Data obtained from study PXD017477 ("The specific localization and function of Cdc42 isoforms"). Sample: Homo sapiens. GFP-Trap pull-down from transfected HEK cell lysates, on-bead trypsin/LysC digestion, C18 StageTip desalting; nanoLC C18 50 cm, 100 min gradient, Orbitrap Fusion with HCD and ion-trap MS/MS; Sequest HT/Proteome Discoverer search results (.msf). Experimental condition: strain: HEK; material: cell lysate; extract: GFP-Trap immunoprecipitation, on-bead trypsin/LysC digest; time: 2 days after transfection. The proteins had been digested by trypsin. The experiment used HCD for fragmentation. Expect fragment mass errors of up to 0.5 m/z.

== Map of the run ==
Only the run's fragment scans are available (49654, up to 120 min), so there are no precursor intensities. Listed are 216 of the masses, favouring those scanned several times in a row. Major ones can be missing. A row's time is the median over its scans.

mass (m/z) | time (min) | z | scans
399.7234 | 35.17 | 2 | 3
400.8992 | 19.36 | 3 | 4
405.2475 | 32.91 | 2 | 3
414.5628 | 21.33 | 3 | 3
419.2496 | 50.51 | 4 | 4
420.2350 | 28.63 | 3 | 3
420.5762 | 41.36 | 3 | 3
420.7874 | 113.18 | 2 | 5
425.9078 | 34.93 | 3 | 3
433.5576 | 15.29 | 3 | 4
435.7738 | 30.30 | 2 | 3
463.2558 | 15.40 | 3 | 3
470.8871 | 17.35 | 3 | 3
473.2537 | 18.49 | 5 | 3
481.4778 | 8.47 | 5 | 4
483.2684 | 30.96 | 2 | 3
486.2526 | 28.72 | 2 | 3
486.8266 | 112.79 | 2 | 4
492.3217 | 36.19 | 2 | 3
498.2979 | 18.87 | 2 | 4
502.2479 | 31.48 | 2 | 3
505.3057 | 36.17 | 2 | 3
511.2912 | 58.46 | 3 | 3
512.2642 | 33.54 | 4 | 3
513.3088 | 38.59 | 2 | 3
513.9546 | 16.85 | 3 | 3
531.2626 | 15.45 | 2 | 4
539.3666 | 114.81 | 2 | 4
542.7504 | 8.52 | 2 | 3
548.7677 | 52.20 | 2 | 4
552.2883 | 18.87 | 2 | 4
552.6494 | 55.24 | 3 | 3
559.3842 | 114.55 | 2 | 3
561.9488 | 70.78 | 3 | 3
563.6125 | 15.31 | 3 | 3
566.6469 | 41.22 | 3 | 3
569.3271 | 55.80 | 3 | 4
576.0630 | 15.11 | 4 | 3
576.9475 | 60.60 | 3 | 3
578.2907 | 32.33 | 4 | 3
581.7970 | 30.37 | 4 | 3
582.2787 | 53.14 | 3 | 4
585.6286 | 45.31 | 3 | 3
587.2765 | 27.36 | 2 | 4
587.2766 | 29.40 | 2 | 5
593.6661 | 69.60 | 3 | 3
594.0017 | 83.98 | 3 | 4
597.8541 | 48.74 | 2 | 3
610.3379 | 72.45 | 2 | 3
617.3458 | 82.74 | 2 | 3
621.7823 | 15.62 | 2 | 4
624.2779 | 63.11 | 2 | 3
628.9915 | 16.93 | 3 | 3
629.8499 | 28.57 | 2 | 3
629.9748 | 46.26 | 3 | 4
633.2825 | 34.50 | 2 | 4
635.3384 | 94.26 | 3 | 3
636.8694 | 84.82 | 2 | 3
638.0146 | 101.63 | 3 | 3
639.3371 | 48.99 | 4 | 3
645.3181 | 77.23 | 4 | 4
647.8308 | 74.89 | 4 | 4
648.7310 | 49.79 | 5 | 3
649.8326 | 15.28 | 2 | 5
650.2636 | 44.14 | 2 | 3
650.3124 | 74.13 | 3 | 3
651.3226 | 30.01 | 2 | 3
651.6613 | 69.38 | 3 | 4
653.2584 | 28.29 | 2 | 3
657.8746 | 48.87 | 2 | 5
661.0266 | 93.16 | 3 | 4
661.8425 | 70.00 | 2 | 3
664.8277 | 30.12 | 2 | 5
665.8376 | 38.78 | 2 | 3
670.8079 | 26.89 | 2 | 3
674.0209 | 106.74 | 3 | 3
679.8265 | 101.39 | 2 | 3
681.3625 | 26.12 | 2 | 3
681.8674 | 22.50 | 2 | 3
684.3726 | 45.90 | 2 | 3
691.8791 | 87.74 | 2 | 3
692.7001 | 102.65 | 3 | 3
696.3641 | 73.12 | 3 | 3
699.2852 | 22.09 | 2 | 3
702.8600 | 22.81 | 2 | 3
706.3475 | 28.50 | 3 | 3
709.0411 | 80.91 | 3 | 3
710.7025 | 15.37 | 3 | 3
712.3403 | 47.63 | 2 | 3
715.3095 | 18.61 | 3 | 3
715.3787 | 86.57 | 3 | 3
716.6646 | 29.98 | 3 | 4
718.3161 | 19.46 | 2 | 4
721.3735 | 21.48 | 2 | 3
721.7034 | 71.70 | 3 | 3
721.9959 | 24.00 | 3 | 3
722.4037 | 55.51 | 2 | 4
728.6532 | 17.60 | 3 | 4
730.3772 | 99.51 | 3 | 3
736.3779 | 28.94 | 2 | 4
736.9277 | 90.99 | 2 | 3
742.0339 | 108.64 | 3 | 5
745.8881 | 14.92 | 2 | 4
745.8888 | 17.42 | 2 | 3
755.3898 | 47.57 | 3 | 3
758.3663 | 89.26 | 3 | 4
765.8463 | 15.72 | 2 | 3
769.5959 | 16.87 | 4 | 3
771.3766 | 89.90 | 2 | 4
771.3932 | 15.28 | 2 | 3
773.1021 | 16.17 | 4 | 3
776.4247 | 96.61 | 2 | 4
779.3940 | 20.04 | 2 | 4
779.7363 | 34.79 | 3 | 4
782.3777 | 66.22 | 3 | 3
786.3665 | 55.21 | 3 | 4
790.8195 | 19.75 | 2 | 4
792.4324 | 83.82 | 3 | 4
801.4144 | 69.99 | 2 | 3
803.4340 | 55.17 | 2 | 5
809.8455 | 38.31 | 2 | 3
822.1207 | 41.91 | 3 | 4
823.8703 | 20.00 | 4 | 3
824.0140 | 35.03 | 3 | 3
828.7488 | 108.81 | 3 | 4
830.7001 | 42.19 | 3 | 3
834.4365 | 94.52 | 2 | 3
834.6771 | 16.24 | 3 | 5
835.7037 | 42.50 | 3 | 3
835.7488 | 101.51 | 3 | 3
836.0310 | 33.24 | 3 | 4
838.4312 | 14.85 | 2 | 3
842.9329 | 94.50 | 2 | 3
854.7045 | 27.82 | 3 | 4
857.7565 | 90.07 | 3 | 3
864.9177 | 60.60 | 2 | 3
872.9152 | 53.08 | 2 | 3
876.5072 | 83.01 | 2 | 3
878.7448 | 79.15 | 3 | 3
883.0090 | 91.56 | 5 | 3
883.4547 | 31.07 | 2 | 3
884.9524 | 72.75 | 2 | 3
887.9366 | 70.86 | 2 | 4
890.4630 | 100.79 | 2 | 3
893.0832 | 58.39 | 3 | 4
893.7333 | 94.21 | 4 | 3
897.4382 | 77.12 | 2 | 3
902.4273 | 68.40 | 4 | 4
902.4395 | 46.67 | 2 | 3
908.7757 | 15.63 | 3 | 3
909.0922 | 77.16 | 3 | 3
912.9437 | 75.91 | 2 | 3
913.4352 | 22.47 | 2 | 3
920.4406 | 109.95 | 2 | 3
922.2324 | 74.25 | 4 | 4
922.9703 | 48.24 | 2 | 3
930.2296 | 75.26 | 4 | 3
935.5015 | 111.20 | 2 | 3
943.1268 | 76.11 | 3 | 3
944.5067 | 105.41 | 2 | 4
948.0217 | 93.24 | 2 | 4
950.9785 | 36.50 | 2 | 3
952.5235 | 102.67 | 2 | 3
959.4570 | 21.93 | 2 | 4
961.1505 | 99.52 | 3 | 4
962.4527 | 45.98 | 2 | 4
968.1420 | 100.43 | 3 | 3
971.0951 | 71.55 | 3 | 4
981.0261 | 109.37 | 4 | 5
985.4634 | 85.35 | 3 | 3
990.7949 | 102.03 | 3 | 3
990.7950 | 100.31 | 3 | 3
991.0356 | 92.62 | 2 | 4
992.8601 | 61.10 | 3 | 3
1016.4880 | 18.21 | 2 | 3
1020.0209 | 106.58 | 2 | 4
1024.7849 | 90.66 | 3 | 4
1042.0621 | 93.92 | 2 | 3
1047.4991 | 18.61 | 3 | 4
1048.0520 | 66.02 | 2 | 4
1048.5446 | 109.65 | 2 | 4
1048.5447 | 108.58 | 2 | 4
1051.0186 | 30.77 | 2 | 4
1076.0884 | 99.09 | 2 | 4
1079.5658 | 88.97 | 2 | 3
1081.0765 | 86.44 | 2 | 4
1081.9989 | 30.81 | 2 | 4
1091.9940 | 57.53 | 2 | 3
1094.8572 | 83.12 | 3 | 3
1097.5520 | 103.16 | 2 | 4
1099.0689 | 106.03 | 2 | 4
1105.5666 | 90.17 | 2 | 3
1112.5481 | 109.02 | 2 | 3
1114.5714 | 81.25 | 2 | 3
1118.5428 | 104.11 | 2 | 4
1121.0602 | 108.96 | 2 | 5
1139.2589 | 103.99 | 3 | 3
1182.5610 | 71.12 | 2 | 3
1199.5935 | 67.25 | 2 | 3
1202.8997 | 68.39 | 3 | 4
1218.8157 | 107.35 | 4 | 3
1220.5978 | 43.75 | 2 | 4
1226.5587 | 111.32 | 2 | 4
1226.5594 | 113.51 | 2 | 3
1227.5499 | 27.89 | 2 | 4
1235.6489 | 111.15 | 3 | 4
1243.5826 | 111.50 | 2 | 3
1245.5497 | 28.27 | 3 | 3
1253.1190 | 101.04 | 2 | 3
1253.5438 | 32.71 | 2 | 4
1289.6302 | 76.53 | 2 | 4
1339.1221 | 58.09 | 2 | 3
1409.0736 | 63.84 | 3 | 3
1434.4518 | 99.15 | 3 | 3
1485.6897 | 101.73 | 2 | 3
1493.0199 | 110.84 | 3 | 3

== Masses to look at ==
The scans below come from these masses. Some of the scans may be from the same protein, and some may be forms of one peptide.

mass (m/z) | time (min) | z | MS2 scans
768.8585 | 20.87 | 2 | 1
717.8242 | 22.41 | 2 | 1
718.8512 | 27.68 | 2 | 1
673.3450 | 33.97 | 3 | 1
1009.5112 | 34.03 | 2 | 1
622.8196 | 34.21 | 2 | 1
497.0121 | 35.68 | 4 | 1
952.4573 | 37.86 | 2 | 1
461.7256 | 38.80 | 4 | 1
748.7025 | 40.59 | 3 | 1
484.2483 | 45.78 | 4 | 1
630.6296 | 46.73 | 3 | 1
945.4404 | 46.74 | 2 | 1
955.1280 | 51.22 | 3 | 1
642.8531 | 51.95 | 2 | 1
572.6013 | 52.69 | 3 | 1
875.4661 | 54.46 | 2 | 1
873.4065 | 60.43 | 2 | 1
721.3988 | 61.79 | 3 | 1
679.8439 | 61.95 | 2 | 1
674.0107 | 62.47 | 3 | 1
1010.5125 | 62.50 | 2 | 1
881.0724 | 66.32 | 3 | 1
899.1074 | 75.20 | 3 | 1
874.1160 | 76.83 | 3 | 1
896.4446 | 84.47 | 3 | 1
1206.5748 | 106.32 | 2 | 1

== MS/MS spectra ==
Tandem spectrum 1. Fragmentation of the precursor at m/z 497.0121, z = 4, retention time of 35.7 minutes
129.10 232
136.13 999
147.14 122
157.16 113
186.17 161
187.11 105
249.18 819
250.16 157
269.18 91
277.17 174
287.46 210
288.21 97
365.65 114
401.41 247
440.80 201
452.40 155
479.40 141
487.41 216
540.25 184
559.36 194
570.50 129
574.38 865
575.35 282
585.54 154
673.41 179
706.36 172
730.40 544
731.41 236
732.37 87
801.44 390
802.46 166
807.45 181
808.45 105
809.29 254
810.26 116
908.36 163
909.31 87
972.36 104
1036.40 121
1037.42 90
Explained peaks: y1 +K (147.14), y4 +AIR (487.41), y5 +S (574.38), y6 +V (673.41), y7 +G (730.40), y8 +A (801.44), y8²⁺ (401.41), y12²⁺ (585.54), y17³⁺ (570.50), b2 +LY (277.17), b14²⁺ (706.36), y1-H2O (129.10), a2 (249.18), y10²⁺ or y14³⁺ (479.40), imm. Y (136.13), y5 M+1 (575.35), y7 M+1 (731.41), y8 M+1 (802.46)
Possible sequences:
1. LYAAMHEPDGVAGVSAIRK	confident
From: Serine/threonine-protein kinase ATR (ATR, Q13535)

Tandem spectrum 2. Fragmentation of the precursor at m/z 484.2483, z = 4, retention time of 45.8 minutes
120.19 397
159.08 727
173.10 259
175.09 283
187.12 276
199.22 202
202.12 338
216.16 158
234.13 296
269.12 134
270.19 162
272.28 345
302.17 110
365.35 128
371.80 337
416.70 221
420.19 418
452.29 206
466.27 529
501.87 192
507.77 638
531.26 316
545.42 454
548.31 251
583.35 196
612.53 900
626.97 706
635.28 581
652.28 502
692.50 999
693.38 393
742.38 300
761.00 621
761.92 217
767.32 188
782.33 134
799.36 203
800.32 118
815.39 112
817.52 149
Explained peaks: y1 +R (175.09), y4²⁺ +VIR (272.28), y6²⁺ +AD (365.35), y7²⁺ +C (416.70), y8²⁺ +V (466.27), y10²⁺ +SA (545.42), y11²⁺ +Y (626.97), y12²⁺ +M (692.50), y13²⁺ +H (761.00), y13³⁺ (507.77), y14²⁺ +L (817.52), y15³⁺ +N (583.35), y16³⁺ +S (612.53), b2 +VS (187.12), y7-NH3 (815.39), a2 (159.08)
Possible sequences:
1. VSNLHMYSAVCADVIRR	probable
From: Translation initiation factor eIF2B subunit epsilon (EIF2B5, Q13144)

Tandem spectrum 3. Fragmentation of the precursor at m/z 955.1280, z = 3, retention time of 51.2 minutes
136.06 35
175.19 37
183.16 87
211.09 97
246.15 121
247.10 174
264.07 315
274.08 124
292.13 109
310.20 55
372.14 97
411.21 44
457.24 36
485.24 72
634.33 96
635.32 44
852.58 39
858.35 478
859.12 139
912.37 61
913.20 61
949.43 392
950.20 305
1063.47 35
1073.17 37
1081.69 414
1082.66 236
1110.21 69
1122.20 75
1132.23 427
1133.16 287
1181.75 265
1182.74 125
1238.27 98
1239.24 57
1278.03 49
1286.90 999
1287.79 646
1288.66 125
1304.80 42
Explained peaks: y1 +R (175.19), y5 (634.33), y9 (1063.47), y18²⁺ (1081.69), y19²⁺ +T (1132.23), y20²⁺ +V (1181.75), y21²⁺ +L (1238.27), y22²⁺ +P (1286.90), y22³⁺ (858.35), b2 +QY (292.13), b8²⁺ (457.24), b2-H2O (274.08), b3-NH3 (372.14), b4-NH3 (485.24), a2 (264.07), precursor-H2O³⁺ (949.43), imm. Y (136.06), y5 M+1 (635.32)
Possible sequences:
1. QYPLVTPNEERNVMEEGKDFQPSR	probable
From: Coatomer subunit beta' (COPB2, P35606)

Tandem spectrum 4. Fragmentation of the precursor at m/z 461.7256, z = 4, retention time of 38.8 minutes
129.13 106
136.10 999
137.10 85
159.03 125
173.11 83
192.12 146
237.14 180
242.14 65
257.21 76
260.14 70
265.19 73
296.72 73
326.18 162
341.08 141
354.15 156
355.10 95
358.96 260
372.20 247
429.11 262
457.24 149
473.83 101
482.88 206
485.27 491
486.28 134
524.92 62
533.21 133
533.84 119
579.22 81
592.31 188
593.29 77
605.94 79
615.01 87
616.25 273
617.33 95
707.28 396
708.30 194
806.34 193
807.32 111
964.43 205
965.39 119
Explained peaks: y4 (592.31), y4²⁺ (296.72), y5 +D (707.28), y6 +V (806.34), y8 +GT (964.43), y8²⁺ (482.88), y9²⁺ +T (533.21), y10²⁺ +Y (615.01), b3 +KGA (257.21), b4 +D (372.20), b5 +I (485.27), b6 +M (616.25), y8-H2O²⁺ (473.83), y10-H2O²⁺ (605.94), b3²⁺ or y1-H2O (129.13), b4-H2O or y5²⁺ (354.15), imm. Y (136.10), imm. W (159.03), b5 M+1 (486.28), y4 M+1 (593.29), b6 M+1 (617.33), y5 M+1 (708.30), y6 M+1 (807.32), y8 M+1 (965.39)
Possible sequences:
1. KGADIMYTGTVDCWRK	probable
From: ADP/ATP translocase 3 (SLC25A6, P12236) (or a close relative)

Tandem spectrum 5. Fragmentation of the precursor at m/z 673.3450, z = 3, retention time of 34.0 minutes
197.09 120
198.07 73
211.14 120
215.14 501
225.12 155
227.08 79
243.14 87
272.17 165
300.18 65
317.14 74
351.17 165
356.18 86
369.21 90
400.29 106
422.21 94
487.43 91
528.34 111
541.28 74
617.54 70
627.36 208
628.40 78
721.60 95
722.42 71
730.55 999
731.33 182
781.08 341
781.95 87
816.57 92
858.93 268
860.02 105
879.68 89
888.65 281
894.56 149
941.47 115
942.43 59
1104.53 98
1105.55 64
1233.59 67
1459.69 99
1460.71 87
Explained peaks: y2 +PR (272.17), y3 +K (400.29), y4 +Q (528.34), y5 +V (627.36), y8 +NTV (941.47), y9 +Y (1104.53), y10 +E (1233.59), y10²⁺ (617.54), y12 +PE (1459.69), y12²⁺ (730.55), y12³⁺ (487.43), y13²⁺ +T (781.08), y14²⁺ +A (816.57), y16²⁺ +GS (888.65), b2 +EL (243.14), b3 +G (300.18), y12-H2O²⁺ (721.60), b2-H2O (225.12), b6-H2O (541.28), a2 (215.14), b4-H2O or y9³⁺ (369.21), y5 M+1 (628.40), y8 M+1 (942.43), y9 M+1 (1105.55), y12 M+1 (1460.71)
Possible sequences:
1. ELGSATPEEYNTVVQKPR	confident
From: Serine/threonine-protein kinase ATR (ATR, Q13535)

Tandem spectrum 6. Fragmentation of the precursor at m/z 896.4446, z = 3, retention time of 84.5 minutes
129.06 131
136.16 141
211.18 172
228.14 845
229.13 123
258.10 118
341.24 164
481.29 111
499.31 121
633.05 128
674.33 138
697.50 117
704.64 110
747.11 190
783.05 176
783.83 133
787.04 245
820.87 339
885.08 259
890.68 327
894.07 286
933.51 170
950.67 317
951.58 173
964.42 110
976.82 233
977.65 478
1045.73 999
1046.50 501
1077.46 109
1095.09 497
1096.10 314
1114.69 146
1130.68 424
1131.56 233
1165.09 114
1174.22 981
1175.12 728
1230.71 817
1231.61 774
Explained peaks: y11²⁺ (633.05), y13²⁺ +ID (747.11), y17²⁺ (976.82), y18²⁺ +H (1045.73), y18³⁺ (697.50), y19²⁺ +V (1095.09), y20²⁺ +A (1130.68), y21²⁺ +S (1174.22), y22²⁺ +I (1230.71), y22³⁺ (820.87), b2 +VQ (228.14), b3 +I (341.24), b5 +SA (499.31), b20²⁺ (1114.69), y21-H2O²⁺ (1165.09), b2-NH3 (211.18), b5-H2O (481.29), y16²⁺ or b9-H2O (933.51), precursor-H2O³⁺ (890.68)
Possible sequences:
1. VQISAVHSEEDIDRCVEAFVEVGR	probable
From: 2-amino-3-ketobutyrate coenzyme A ligase, mitochondrial (GCAT, O75600)

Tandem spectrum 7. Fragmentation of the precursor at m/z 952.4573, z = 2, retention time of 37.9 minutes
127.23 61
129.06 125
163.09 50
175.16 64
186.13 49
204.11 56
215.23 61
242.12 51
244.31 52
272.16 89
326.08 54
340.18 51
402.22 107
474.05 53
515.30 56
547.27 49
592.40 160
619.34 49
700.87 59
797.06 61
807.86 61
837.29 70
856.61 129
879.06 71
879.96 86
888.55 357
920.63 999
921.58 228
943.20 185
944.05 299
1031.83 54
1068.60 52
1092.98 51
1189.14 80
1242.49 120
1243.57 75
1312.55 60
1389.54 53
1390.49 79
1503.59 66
Explained peaks: y4 (592.40), y10 (1242.49), y11 +M[+15.9949] (1389.54), y15²⁺ (888.55), b2 +KG (186.13), b4 +TD (402.22), b5 +I (515.30), b12 (1312.55), y1-H2O (129.06), precursor-H2O²⁺ (943.20), y10 M+1 (1243.57)
Possible sequences:
1. KGTDIM[+15.9949]YTGTLDCWRK	probable
From: ADP/ATP translocase 2 (SLC25A5, P05141)

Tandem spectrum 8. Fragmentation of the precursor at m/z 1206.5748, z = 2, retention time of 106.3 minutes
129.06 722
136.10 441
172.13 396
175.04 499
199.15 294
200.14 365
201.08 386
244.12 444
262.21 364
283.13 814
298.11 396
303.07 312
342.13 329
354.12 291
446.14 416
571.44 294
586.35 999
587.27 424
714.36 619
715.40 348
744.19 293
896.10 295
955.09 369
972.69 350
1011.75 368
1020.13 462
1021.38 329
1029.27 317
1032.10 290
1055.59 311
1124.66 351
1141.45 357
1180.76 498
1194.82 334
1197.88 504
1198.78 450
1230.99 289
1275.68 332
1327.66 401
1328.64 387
Explained peaks: -
Possible sequences: unidentified

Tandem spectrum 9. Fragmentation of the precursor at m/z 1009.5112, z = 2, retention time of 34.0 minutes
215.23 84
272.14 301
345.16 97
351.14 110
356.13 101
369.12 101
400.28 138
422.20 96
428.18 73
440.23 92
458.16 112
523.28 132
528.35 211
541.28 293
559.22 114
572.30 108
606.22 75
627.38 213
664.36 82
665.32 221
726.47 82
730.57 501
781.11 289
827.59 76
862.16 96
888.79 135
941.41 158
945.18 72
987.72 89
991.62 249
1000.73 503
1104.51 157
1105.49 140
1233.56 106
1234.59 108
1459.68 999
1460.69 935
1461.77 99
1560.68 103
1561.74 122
The same neutral mass as scan 5, at another charge and at about the same time. Recurring here: scan 5's y4, y5, y8, y9, y10, y12, y12²⁺ and y13²⁺.
Explained peaks: y3 +KPR (400.28), y4 +Q (528.35), y5 +V (627.38), y6 +V (726.47), y7 +T (827.59), y8 +N (941.41), y9 +Y (1104.51), y10 +E (1233.56), y12 +PE (1459.68), y12²⁺ (730.57), y13 +T (1560.68), y13²⁺ (781.11), y17²⁺ (945.18), b5 (458.16), b6 +T (559.22), b4-H2O (369.12), b5-H2O (440.23), b6-H2O (541.28), a2 (215.23), y2 or a3 (272.14), precursor-H2O²⁺ (1000.73), y12 M+1 (1460.69), y13 M+1 (1561.74)
Possible sequences:
1. ELGSATPEEYNTVVQKPR	confident
From: Serine/threonine-protein kinase ATR (ATR, Q13535)

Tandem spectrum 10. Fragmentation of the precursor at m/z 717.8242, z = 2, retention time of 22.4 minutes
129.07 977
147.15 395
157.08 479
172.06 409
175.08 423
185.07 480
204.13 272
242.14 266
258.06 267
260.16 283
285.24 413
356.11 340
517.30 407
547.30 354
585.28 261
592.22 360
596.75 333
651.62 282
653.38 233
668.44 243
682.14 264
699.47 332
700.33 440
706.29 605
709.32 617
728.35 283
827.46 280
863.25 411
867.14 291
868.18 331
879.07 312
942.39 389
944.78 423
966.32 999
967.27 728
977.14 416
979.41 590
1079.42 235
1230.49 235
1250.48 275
Explained peaks: y1 +R (175.08), y5 (585.28), y6 +D (700.33), y7 +Y (863.25), y8 +C (966.32), y9 +I (1079.42), y11 +GN (1250.48), b2 +AL (185.07), b3 +G (242.14), b4 +N (356.11), a2 or y1-H2O (157.08), y12²⁺ or y6-H2O (682.14), precursor-H2O²⁺ (709.32), y8 M+1 (967.27)
Possible sequences:
1. ALGNICYDSHEGR	probable
From: Rap1 GTPase-GDP dissociation stimulator 1 (RAP1GDS1, P52306)

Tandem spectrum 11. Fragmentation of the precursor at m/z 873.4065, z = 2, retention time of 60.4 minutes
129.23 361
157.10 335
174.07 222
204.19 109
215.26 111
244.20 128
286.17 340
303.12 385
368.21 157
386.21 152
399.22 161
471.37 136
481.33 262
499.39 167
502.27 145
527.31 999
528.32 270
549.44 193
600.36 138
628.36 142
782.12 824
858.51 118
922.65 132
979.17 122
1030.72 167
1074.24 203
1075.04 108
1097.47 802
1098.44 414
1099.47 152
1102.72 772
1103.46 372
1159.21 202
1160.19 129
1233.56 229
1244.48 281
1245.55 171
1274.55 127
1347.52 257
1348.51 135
Explained peaks: y2 +GK (204.19), y5 +PPE (527.31), y6 +T (628.36), y10 (1097.47), y10²⁺ (549.44), y11 +F (1244.48), y12 +C (1347.52), b2 +GV (157.10), b3 +E (286.17), b4 +L (399.22), b5 +C (502.27), a2 or y1-H2O (129.23), y5 M+1 (528.32), y10 M+1 (1098.44), y11 M+1 (1245.55), y12 M+1 (1348.51)
Possible sequences:
1. GVELCFPENETPPEGK	probable
From: Serine/threonine-protein kinase ATR (ATR, Q13535)

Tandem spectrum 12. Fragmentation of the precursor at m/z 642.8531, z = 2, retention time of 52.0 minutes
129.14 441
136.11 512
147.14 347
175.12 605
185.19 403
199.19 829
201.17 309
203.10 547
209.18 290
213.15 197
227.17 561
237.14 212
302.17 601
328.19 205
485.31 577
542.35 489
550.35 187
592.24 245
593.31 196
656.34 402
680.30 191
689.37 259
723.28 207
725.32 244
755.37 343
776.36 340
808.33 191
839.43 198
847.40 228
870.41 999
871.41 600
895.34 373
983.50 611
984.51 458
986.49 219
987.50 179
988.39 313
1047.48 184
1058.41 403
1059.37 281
Explained peaks: y1 +K (147.14), y5 (542.35), y6 +N (656.34), y7 +V (755.37), y8 +D (870.41), y9 +L (983.50), b2 +VC (203.10), b3 +V (302.17), y1-H2O (129.14), b7-H2O (725.32), a2 (175.12), y8 M+1 (871.41), y9 M+1 (984.51)
Possible sequences:
1. VCVLDVNPQAVK	probable
From: MAGUK p55 subfamily member 2 (MPP2, Q14168)

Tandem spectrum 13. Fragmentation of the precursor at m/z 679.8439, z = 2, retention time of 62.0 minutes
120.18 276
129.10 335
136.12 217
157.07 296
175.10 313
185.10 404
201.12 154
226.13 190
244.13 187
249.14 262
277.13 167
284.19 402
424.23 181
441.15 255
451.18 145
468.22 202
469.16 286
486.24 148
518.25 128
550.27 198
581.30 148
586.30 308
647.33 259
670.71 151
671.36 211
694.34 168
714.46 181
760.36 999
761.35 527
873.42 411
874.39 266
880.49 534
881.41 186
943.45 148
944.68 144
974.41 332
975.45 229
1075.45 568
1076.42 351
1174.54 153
Explained peaks: y4 (518.25), y5 +E (647.33), y6 +L (760.36), y7 +L (873.42), y8 +T (974.41), y9 +T (1075.45), y10 +V (1174.54), b2 +SP (185.10), b5 +VTT (486.24), y1-H2O (129.10), b5-H2O (468.22), b6-H2O (581.30), b7-H2O (694.34), a2 (157.07), y2 or b3 (284.19), precursor-H2O²⁺ (670.71), y6 M+1 (761.35), y7 M+1 (874.39), y8 M+1 (975.45), y9 M+1 (1076.42)
Possible sequences:
1. SPVTTLLECMHK	probable
From: Double-stranded RNA-specific adenosine deaminase (ADAR, P55265)

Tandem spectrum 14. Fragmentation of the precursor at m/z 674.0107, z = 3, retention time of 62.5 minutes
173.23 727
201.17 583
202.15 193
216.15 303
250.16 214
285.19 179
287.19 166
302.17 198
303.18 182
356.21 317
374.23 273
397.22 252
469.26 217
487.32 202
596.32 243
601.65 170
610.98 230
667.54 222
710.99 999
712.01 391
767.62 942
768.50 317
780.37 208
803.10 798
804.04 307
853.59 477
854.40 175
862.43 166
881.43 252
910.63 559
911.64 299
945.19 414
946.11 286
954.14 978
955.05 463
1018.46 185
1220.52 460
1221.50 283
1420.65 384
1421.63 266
Explained peaks: y2 +CK (250.16), y3 +F (397.22), y5 +AQ (596.32), y7 +AL (780.37), y8 +T (881.43), y9 +H (1018.46), y11 +SD (1220.52), y11²⁺ (610.98), y12²⁺ +I (667.54), y13 +S (1420.65), y13²⁺ (710.99), y14²⁺ +I (767.62), y15²⁺ +A (803.10), y16²⁺ +T (853.59), y17²⁺ +N (910.63), y18²⁺ +S (954.14), b2 +IS (201.17), b5 +NTA (487.32), b5-H2O (469.26), a2 (173.23), a3 (287.19), y11 M+1 (1221.50), y13 M+1 (1421.63)
Possible sequences:
1. ISNTAISISDHTALAQFCK	probable
From: Trifunctional purine biosynthetic protein adenosine-3 (GART, P22102)

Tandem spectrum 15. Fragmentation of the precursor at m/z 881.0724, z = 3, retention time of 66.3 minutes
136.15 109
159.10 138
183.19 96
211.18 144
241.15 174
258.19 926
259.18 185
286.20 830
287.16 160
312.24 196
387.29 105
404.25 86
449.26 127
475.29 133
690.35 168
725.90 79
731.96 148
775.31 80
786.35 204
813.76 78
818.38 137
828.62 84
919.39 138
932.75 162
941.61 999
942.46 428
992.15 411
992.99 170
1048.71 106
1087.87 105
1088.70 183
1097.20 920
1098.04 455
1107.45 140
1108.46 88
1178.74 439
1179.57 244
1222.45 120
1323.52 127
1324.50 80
Explained peaks: y6 (690.35), y7 +Q (818.38), y8 +T (919.39), y10 +ST (1107.45), y11 +D (1222.45), y12 +T (1323.52), y15²⁺ +ANF (828.62), y17²⁺ +PE (941.61), y18²⁺ +T (992.15), y19²⁺ +L (1048.71), y20²⁺ +P (1097.20), y20³⁺ (731.96), y21²⁺ +Y (1178.74), y21³⁺ (786.35), b2 +WV (286.20), b3 +Y (449.26), y20-H2O³⁺ (725.90), a2 (258.19), imm. Y (136.15), imm. W (159.10), y10 M+1 (1108.46), y12 M+1 (1324.50)
Possible sequences:
1. WVYPLTPEANFTDSTTQSCTHSR	probable
From: Translation initiation factor eIF2B subunit epsilon (EIF2B5, Q13144)

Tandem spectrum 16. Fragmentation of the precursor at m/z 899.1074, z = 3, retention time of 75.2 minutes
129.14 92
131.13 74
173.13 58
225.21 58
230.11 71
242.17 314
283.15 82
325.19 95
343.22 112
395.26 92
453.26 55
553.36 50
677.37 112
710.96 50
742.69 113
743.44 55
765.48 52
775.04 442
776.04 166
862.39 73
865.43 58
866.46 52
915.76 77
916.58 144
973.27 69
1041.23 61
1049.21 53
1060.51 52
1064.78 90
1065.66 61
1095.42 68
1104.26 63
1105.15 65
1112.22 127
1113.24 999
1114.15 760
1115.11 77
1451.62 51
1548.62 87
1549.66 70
Explained peaks: y4 (553.36), y7 +TFD (916.58), y9 +SG (1060.51), y12 +PMY (1451.62), y13 +P (1548.62), y13²⁺ (775.04), y16²⁺ +PGQ (915.76), y19²⁺ +PSL (1064.78), y20²⁺ +P (1113.24), y20³⁺ (742.69), b2 +LQ (242.17), b3 +T (343.22), b8 (865.43), y1-H2O (129.14), y20-H2O²⁺ (1104.26), b2-NH3 (225.21), b3-H2O (325.19), b4-H2O (453.26), y13 M+1 (1549.66)
Possible sequences:
1. LQTQPPSLPGQPPMYSGTFDCFRK	probable
From: Mitochondrial carnitine/acylcarnitine carrier protein (SLC25A20, O43772)

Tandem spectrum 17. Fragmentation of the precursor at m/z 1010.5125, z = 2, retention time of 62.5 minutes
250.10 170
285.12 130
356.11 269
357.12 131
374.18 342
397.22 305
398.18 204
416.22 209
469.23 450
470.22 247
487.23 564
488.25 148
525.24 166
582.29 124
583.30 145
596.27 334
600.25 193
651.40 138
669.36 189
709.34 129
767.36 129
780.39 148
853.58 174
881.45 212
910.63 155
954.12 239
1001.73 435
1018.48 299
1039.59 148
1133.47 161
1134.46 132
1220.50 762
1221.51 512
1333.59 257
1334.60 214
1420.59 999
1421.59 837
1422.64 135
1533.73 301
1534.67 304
The same neutral mass as scan 14, in a different charge state and at about the same time. Recurring here: scan 14's y8, y9, y11, y13, y14²⁺, y16²⁺, y17²⁺ and y18²⁺.
Explained peaks: y2 +CK (250.10), y3 +F (397.22), y4 +Q (525.24), y5 +A (596.27), y6 +L (709.34), y7 +A (780.39), y8 +T (881.45), y9 +H (1018.48), y10 +D (1133.47), y11 +S (1220.50), y12 +I (1333.59), y13 +S (1420.59), y14 +I (1533.73), y14²⁺ (767.36), y16²⁺ +TA (853.58), y17²⁺ +N (910.63), y18²⁺ +S (954.12), b4 (416.22), b5 +A (487.23), b6 +I (600.25), b5-H2O (469.23), b6-H2O (582.29), b6-NH3 (583.30), b7-H2O (669.36), precursor-H2O²⁺ (1001.73), b5 M+1 (488.25), y10 M+1 (1134.46), y11 M+1 (1221.51), y12 M+1 (1334.60), y13 M+1 (1421.59), y14 M+1 (1534.67)
Possible sequences:
1. ISNTAISISDHTALAQFCK	probable
From: Trifunctional purine biosynthetic protein adenosine-3 (GART, P22102)

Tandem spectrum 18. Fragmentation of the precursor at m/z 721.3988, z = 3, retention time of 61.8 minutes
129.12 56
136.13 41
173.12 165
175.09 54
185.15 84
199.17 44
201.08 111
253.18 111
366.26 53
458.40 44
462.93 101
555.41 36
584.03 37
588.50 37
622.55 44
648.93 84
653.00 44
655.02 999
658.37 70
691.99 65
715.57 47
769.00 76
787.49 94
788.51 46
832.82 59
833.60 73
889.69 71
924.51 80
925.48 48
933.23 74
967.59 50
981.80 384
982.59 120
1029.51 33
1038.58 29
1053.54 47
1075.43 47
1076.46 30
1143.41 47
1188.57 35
Explained peaks: y1 +R (175.09), y4 +GLL (458.40), y6 +SL (658.37), y7 +E (787.49), y8 +H (924.51), y8²⁺ (462.93), y9 +E (1053.54), y10²⁺ +L (584.03), y13²⁺ +EQI (769.00), y14²⁺ +K (832.82), y15²⁺ +L (889.69), y16²⁺ +S (933.23), y17²⁺ +P (981.80), y17³⁺ (655.02), b2 +AE (201.08), b10²⁺ (555.41), a2 (173.12), precursor-H2O³⁺ (715.57), y7 M+1 (788.51), y8 M+1 (925.48)
Possible sequences:
1. AEPSLKEQILEHESLGLLR	confident
From: Serine/threonine-protein kinase ATR (ATR, Q13535)

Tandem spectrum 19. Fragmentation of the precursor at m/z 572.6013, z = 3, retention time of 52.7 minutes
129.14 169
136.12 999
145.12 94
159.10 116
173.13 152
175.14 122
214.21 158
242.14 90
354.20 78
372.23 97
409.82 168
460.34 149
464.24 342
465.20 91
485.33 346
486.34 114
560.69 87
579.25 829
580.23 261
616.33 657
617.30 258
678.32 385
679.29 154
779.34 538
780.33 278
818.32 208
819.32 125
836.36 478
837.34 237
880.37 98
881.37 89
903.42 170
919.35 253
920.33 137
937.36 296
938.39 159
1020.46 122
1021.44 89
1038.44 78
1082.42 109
Relative to scan 4, this peptide measures about 128.09 Da lighter. Recurring here: that scan's b4 and b5. Shifted by that mass: that scan's y4 to 464.24 (y3 here), y5 to 579.25 (y4 here), y6 to 678.32 (y5 here), y8 to 836.36 (y7 here).
Explained peaks: y1 +R (175.14), y3 +CW (464.24), y4 +D (579.25), y5 +V (678.32), y7 +GT (836.36), b3²⁺ +KGA (129.14), b4 +D (372.23), b5 +I (485.33), b8 +MYT (880.37), b10 +GT (1038.44), y7-H2O (818.32), y7-H2O²⁺ (409.82), y9-H2O (1082.42), b4-H2O (354.20), b10-H2O (1020.46), b9-H2O²⁺ or y8-H2O²⁺ (460.34), b6 or y10²⁺ (616.33), y6 or b7 (779.34), y8 or b9 (937.36), imm. Y (136.12), imm. W (159.10), y3 M+1 (465.20), b5 M+1 (486.34), y4 M+1 (580.23), y5 M+1 (679.29), y7-H2O M+1 (819.32), y7 M+1 (837.34), b10-H2O M+1 (1021.44)
Possible sequences:
1. KGADIMYTGTVDCWR	probable
From: ADP/ATP translocase 3 (SLC25A6, P12236) (or a close relative)

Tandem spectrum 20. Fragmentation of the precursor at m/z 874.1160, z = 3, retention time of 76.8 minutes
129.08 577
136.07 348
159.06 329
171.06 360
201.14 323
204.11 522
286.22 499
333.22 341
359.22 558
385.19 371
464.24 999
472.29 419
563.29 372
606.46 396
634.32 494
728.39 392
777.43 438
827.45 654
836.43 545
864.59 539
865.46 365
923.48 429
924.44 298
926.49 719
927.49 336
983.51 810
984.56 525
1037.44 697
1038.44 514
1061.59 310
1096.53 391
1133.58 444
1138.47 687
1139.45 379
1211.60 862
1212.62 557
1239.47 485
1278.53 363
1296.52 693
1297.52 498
Explained peaks: y2 +GK (204.11), y3 +E (333.22), y4 +M (464.24), y5 +V (563.29), y6 +A (634.32), y8 +CV (836.43), y9 +S (923.48), y10 +N (1037.44), y11 +T (1138.47), y12 +T (1239.47), y13 +G (1296.52), b2 +AS (159.06), b4 +EA (359.22), b5 +I (472.29), b8 +KGA (728.39), b9 +V (827.45), b10 +V (926.49), b11 +G (983.51), b12 +I (1096.53), b13 +D (1211.60), b13²⁺ (606.46), y1-H2O (129.08), y9 M+1 (924.44), b10 M+1 (927.49), b11 M+1 (984.56), y10 M+1 (1038.44), y11 M+1 (1139.45), b13 M+1 (1212.62), y13 M+1 (1297.52)
Possible sequences:
1. ASEAIKGAVVGIDLGTTNSCVAVMEGK	probable
From: Stress-70 protein, mitochondrial (HSPA9, P38646)

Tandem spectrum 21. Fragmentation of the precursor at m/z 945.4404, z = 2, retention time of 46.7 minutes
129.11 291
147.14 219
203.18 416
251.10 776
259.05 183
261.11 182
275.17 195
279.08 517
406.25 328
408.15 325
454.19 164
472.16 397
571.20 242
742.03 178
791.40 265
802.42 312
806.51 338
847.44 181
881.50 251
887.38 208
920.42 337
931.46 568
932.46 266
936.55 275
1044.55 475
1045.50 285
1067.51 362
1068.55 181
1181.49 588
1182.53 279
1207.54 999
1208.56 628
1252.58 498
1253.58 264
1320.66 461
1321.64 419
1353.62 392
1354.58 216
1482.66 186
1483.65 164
Explained peaks: y1 +K (147.14), y2 +K (275.17), y3 +M (406.25), y7 (791.40), y8 +E (920.42), y9 +F (1067.51), y10 +N (1181.49), y11 +A (1252.58), y12 +T (1353.62), y13 +E (1482.66), y13²⁺ (742.03), y14²⁺ +E (806.51), b2 +FM (279.08), b3 +E (408.15), y1-H2O (129.11), b2-H2O (261.11), a2 (251.10), precursor-H2O²⁺ (936.55), y9 M+1 (1068.55), y10 M+1 (1182.53), y11 M+1 (1253.58), y12 M+1 (1354.58), y13 M+1 (1483.65)
Possible sequences:
1. FMEETANFESNAIMKK	confident
From: Serine/threonine-protein kinase ATR (ATR, Q13535)

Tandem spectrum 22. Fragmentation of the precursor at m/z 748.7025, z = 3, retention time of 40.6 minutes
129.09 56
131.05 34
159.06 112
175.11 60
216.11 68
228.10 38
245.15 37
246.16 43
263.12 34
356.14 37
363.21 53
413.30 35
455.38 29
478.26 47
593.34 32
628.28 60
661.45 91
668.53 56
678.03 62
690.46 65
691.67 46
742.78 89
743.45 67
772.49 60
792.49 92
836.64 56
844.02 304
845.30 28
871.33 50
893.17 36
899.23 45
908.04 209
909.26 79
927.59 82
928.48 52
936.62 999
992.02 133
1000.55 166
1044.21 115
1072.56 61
Explained peaks: y1 +R (175.11), y7²⁺ (413.30), y14²⁺ (772.49), y15²⁺ +K (836.64), y16²⁺ +L (893.17), y17²⁺ +S (936.62), b19²⁺ (992.02), y17-H2O²⁺ (927.59), precursor-H2O³⁺ (742.78)
Possible sequences:
1. GDSLSLKGETVNDCHAEIISR	probable
From: Double-stranded RNA-specific adenosine deaminase (ADAR, P55265)

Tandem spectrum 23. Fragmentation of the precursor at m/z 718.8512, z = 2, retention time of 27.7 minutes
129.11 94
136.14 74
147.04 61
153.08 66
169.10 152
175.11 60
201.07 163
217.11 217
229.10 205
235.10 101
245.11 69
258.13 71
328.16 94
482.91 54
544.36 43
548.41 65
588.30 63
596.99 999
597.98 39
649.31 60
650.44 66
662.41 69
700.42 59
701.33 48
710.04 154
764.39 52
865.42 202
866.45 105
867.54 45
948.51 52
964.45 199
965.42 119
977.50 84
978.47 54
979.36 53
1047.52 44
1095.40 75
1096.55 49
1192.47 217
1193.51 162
Explained peaks: y1 +K (147.04), y5 (649.31), y6 +D (764.39), y7 +T (865.42), y8 +V (964.45), y8²⁺ (482.91), y9 +M (1095.40), y9²⁺ (548.41), y10 +P (1192.47), y10²⁺ (596.99), y11²⁺ +M (662.41), b2 +LM (245.11), y1-H2O (129.11), y2-H2O (258.13), a2 (217.11), a5 (544.36), precursor-H2O²⁺ (710.04), y7 M+1 (866.45), y8 M+1 (965.42), y9 M+1 (1096.55), y10 M+1 (1193.51)
Possible sequences:
1. LMPMVTDNKMEK	confident
From: Serine/threonine-protein kinase ATR (ATR, Q13535)

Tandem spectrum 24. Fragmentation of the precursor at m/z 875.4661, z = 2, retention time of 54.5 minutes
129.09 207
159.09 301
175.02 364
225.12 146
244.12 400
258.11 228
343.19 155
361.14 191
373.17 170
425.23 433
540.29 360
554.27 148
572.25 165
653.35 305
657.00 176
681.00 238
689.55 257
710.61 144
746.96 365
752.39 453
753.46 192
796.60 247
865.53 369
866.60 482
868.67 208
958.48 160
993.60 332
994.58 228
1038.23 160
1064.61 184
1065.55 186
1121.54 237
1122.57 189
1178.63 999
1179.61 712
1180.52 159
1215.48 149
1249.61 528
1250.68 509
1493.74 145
Explained peaks: y1 +R (175.02), y3 +HL (425.23), y4 +D (540.29), y5 +I (653.35), y6 +V (752.39), y7 +I (865.53), y8 +Q (993.60), y9 +A (1064.61), y10 +G (1121.54), y11 +G (1178.63), y12 +A (1249.61), y13²⁺ +Q (689.55), y14²⁺ +D (746.96), y15²⁺ +V (796.60), b2 +SA (159.09), b3 +V (258.11), b4 +D (373.17), b6 +QA (572.25), b6-H2O (554.27), precursor-H2O²⁺ (866.60), y6 M+1 (753.46), y8 M+1 (994.58), y10 M+1 (1122.57), y11 M+1 (1179.61), y12 M+1 (1250.68)
Possible sequences:
1. SAVDQAGGAQIVIDHLR	confident
From: Rap1 GTPase-GDP dissociation stimulator 1 (RAP1GDS1, P52306)

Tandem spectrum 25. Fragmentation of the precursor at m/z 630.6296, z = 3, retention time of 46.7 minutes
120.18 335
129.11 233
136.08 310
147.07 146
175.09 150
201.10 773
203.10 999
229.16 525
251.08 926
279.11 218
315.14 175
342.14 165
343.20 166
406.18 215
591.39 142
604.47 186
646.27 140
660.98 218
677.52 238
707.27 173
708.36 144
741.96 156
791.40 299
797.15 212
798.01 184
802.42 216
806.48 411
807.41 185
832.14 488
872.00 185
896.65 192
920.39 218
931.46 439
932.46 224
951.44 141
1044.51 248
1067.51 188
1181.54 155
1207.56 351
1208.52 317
Same neutral mass as scan 21, in a different charge state and at about the same time. Shared peaks include that scan's y1, y3, y7, y8, y9, y10, y13²⁺ and y14²⁺.
Explained peaks: y1 +K (147.07), y3 +MK (406.18), y7 (791.40), y8 +E (920.39), y9 +F (1067.51), y10 +N (1181.54), y10²⁺ (591.39), y13²⁺ +ETA (741.96), y14²⁺ +E (806.48), y15²⁺ +M (872.00), b2 +FM (279.11), y1-H2O (129.11), a2 (251.08), y12²⁺ or b12-H2O²⁺ (677.52), imm. F (120.18)
Possible sequences:
1. FMEETANFESNAIMKK	confident
From: Serine/threonine-protein kinase ATR (ATR, Q13535)

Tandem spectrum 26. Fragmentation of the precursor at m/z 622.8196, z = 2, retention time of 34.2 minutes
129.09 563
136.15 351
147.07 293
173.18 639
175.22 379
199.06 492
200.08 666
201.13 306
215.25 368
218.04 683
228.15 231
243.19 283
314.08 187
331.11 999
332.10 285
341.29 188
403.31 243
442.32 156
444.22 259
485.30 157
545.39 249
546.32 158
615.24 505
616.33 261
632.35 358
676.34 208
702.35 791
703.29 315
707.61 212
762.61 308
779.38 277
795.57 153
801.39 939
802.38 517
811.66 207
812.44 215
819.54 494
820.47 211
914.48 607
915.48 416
Explained peaks: y1 +K (147.07), y5 (403.31), y7 +PD (615.24), y8 +S (702.35), y9 +V (801.39), y10 +I (914.48), b3 +NCI (331.11), b4 +I (444.22), y1-H2O (129.09), b3-NH3 (314.08), y2-H2O or b2-H2O (200.08), b2 or y2 (218.04), y7 M+1 (616.33), y8 M+1 (703.29), y9 M+1 (802.38), y10 M+1 (915.48)
Possible sequences:
1. NCIIVSPDAGGAK	probable
From: Ribose-phosphate pyrophosphokinase 2 (PRPS2, P11908) (or a close relative)

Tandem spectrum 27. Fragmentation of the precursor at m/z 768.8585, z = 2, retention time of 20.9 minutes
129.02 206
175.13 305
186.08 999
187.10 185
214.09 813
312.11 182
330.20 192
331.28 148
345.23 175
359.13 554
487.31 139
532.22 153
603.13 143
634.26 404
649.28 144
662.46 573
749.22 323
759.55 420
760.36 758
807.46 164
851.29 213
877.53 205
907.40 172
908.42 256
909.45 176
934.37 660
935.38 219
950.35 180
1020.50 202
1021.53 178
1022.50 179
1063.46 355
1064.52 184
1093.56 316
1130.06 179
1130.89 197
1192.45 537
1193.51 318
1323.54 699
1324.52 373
Relative to scan 3, the neutral mass is about 1326.66 Da lighter. Shared peaks include scan 3's y1, y5 and y9.
Explained peaks: y1 +R (175.13), y3 +PS (359.13), y4 +Q (487.31), y5 +F (634.26), y6 +D (749.22), y7 +K (877.53), y8 +G (934.37), y9 +E (1063.46), y9²⁺ (532.22), y10 +E (1192.45), y11 +M (1323.54), y11²⁺ (662.46), b2 +NV (214.09), b3 +M (345.23), b5 +EE (603.13), a2 (186.08), precursor-H2O²⁺ (759.55), y8 M+1 (935.38), y9 M+1 (1064.52), y10 M+1 (1193.51), y11 M+1 (1324.52)
Possible sequences:
1. NVMEEGKDFQPSR	confident
From: Coatomer subunit beta' (COPB2, P35606)

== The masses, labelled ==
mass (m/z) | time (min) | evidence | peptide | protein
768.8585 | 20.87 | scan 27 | NVMEEGKDFQPSR | COPB2
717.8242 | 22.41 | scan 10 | ALGNICYDSHEGR | RAP1GDS1
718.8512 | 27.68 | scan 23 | LMPMVTDNKMEK | ATR
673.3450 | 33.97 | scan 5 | ELGSATPEEYNTVVQKPR | ATR
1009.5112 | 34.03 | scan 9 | ELGSATPEEYNTVVQKPR | ATR
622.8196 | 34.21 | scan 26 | NCIIVSPDAGGAK | PRPS2 (or a close relative)
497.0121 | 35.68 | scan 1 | LYAAMHEPDGVAGVSAIRK | ATR
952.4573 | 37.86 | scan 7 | KGTDIM[+15.9949]YTGTLDCWRK | SLC25A5
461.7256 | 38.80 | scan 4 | KGADIMYTGTVDCWRK | SLC25A6 (or a close relative)
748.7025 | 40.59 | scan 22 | GDSLSLKGETVNDCHAEIISR | ADAR
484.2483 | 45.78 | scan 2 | VSNLHMYSAVCADVIRR | EIF2B5
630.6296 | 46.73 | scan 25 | FMEETANFESNAIMKK | ATR
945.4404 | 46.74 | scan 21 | FMEETANFESNAIMKK | ATR
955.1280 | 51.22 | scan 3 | QYPLVTPNEERNVMEEGKDFQPSR | COPB2
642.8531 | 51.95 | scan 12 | VCVLDVNPQAVK | MPP2
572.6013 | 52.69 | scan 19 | KGADIMYTGTVDCWR | SLC25A6 (or a close relative)
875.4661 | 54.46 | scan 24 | SAVDQAGGAQIVIDHLR | RAP1GDS1
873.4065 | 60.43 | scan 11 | GVELCFPENETPPEGK | ATR
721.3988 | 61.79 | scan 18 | AEPSLKEQILEHESLGLLR | ATR
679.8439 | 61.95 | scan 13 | SPVTTLLECMHK | ADAR
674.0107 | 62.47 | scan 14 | ISNTAISISDHTALAQFCK | GART
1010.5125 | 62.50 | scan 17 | ISNTAISISDHTALAQFCK | GART
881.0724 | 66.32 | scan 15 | WVYPLTPEANFTDSTTQSCTHSR | EIF2B5
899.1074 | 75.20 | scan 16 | LQTQPPSLPGQPPMYSGTFDCFRK | SLC25A20
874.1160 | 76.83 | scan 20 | ASEAIKGAVVGIDLGTTNSCVAVMEGK | HSPA9
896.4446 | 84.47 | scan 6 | VQISAVHSEEDIDRCVEAFVEVGR | GCAT
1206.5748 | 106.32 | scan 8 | unassigned | -

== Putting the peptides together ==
- Scans 1, 5, 9, 11, 18, 21, 23 and 25: 6 peptides of Serine/threonine-protein kinase ATR (ATR, Q13535). These scans cover residues 17-34, 1679-1716, 1979-1994, 2009-2024 and 2049-2060 of its 2644 residues.
- Scans 2 and 15: 2 peptides of Translation initiation factor eIF2B subunit epsilon (EIF2B5, Q13144). These scans cover residues 300-339 of its 721 residues.
- Scans 3 and 27: 2 peptides of Coatomer subunit beta' (COPB2, P35606). These scans cover residues 823-846 of its 906 residues.
- Scans 4 and 19: 2 peptides of ADP/ATP translocase 3 (SLC25A6, P12236). These scans cover residues 245-260 of its 298 residues. Each could also come from a close relative.
- Scans 10 and 24: 2 peptides of Rap1 GTPase-GDP dissociation stimulator 1 (RAP1GDS1, P52306). These scans cover residues 112-141 of its 607 residues.
- Scans 13 and 22: 2 peptides of Double-stranded RNA-specific adenosine deaminase (ADAR, P55265). These scans cover residues 614-625 and 896-916 of its 1226 residues.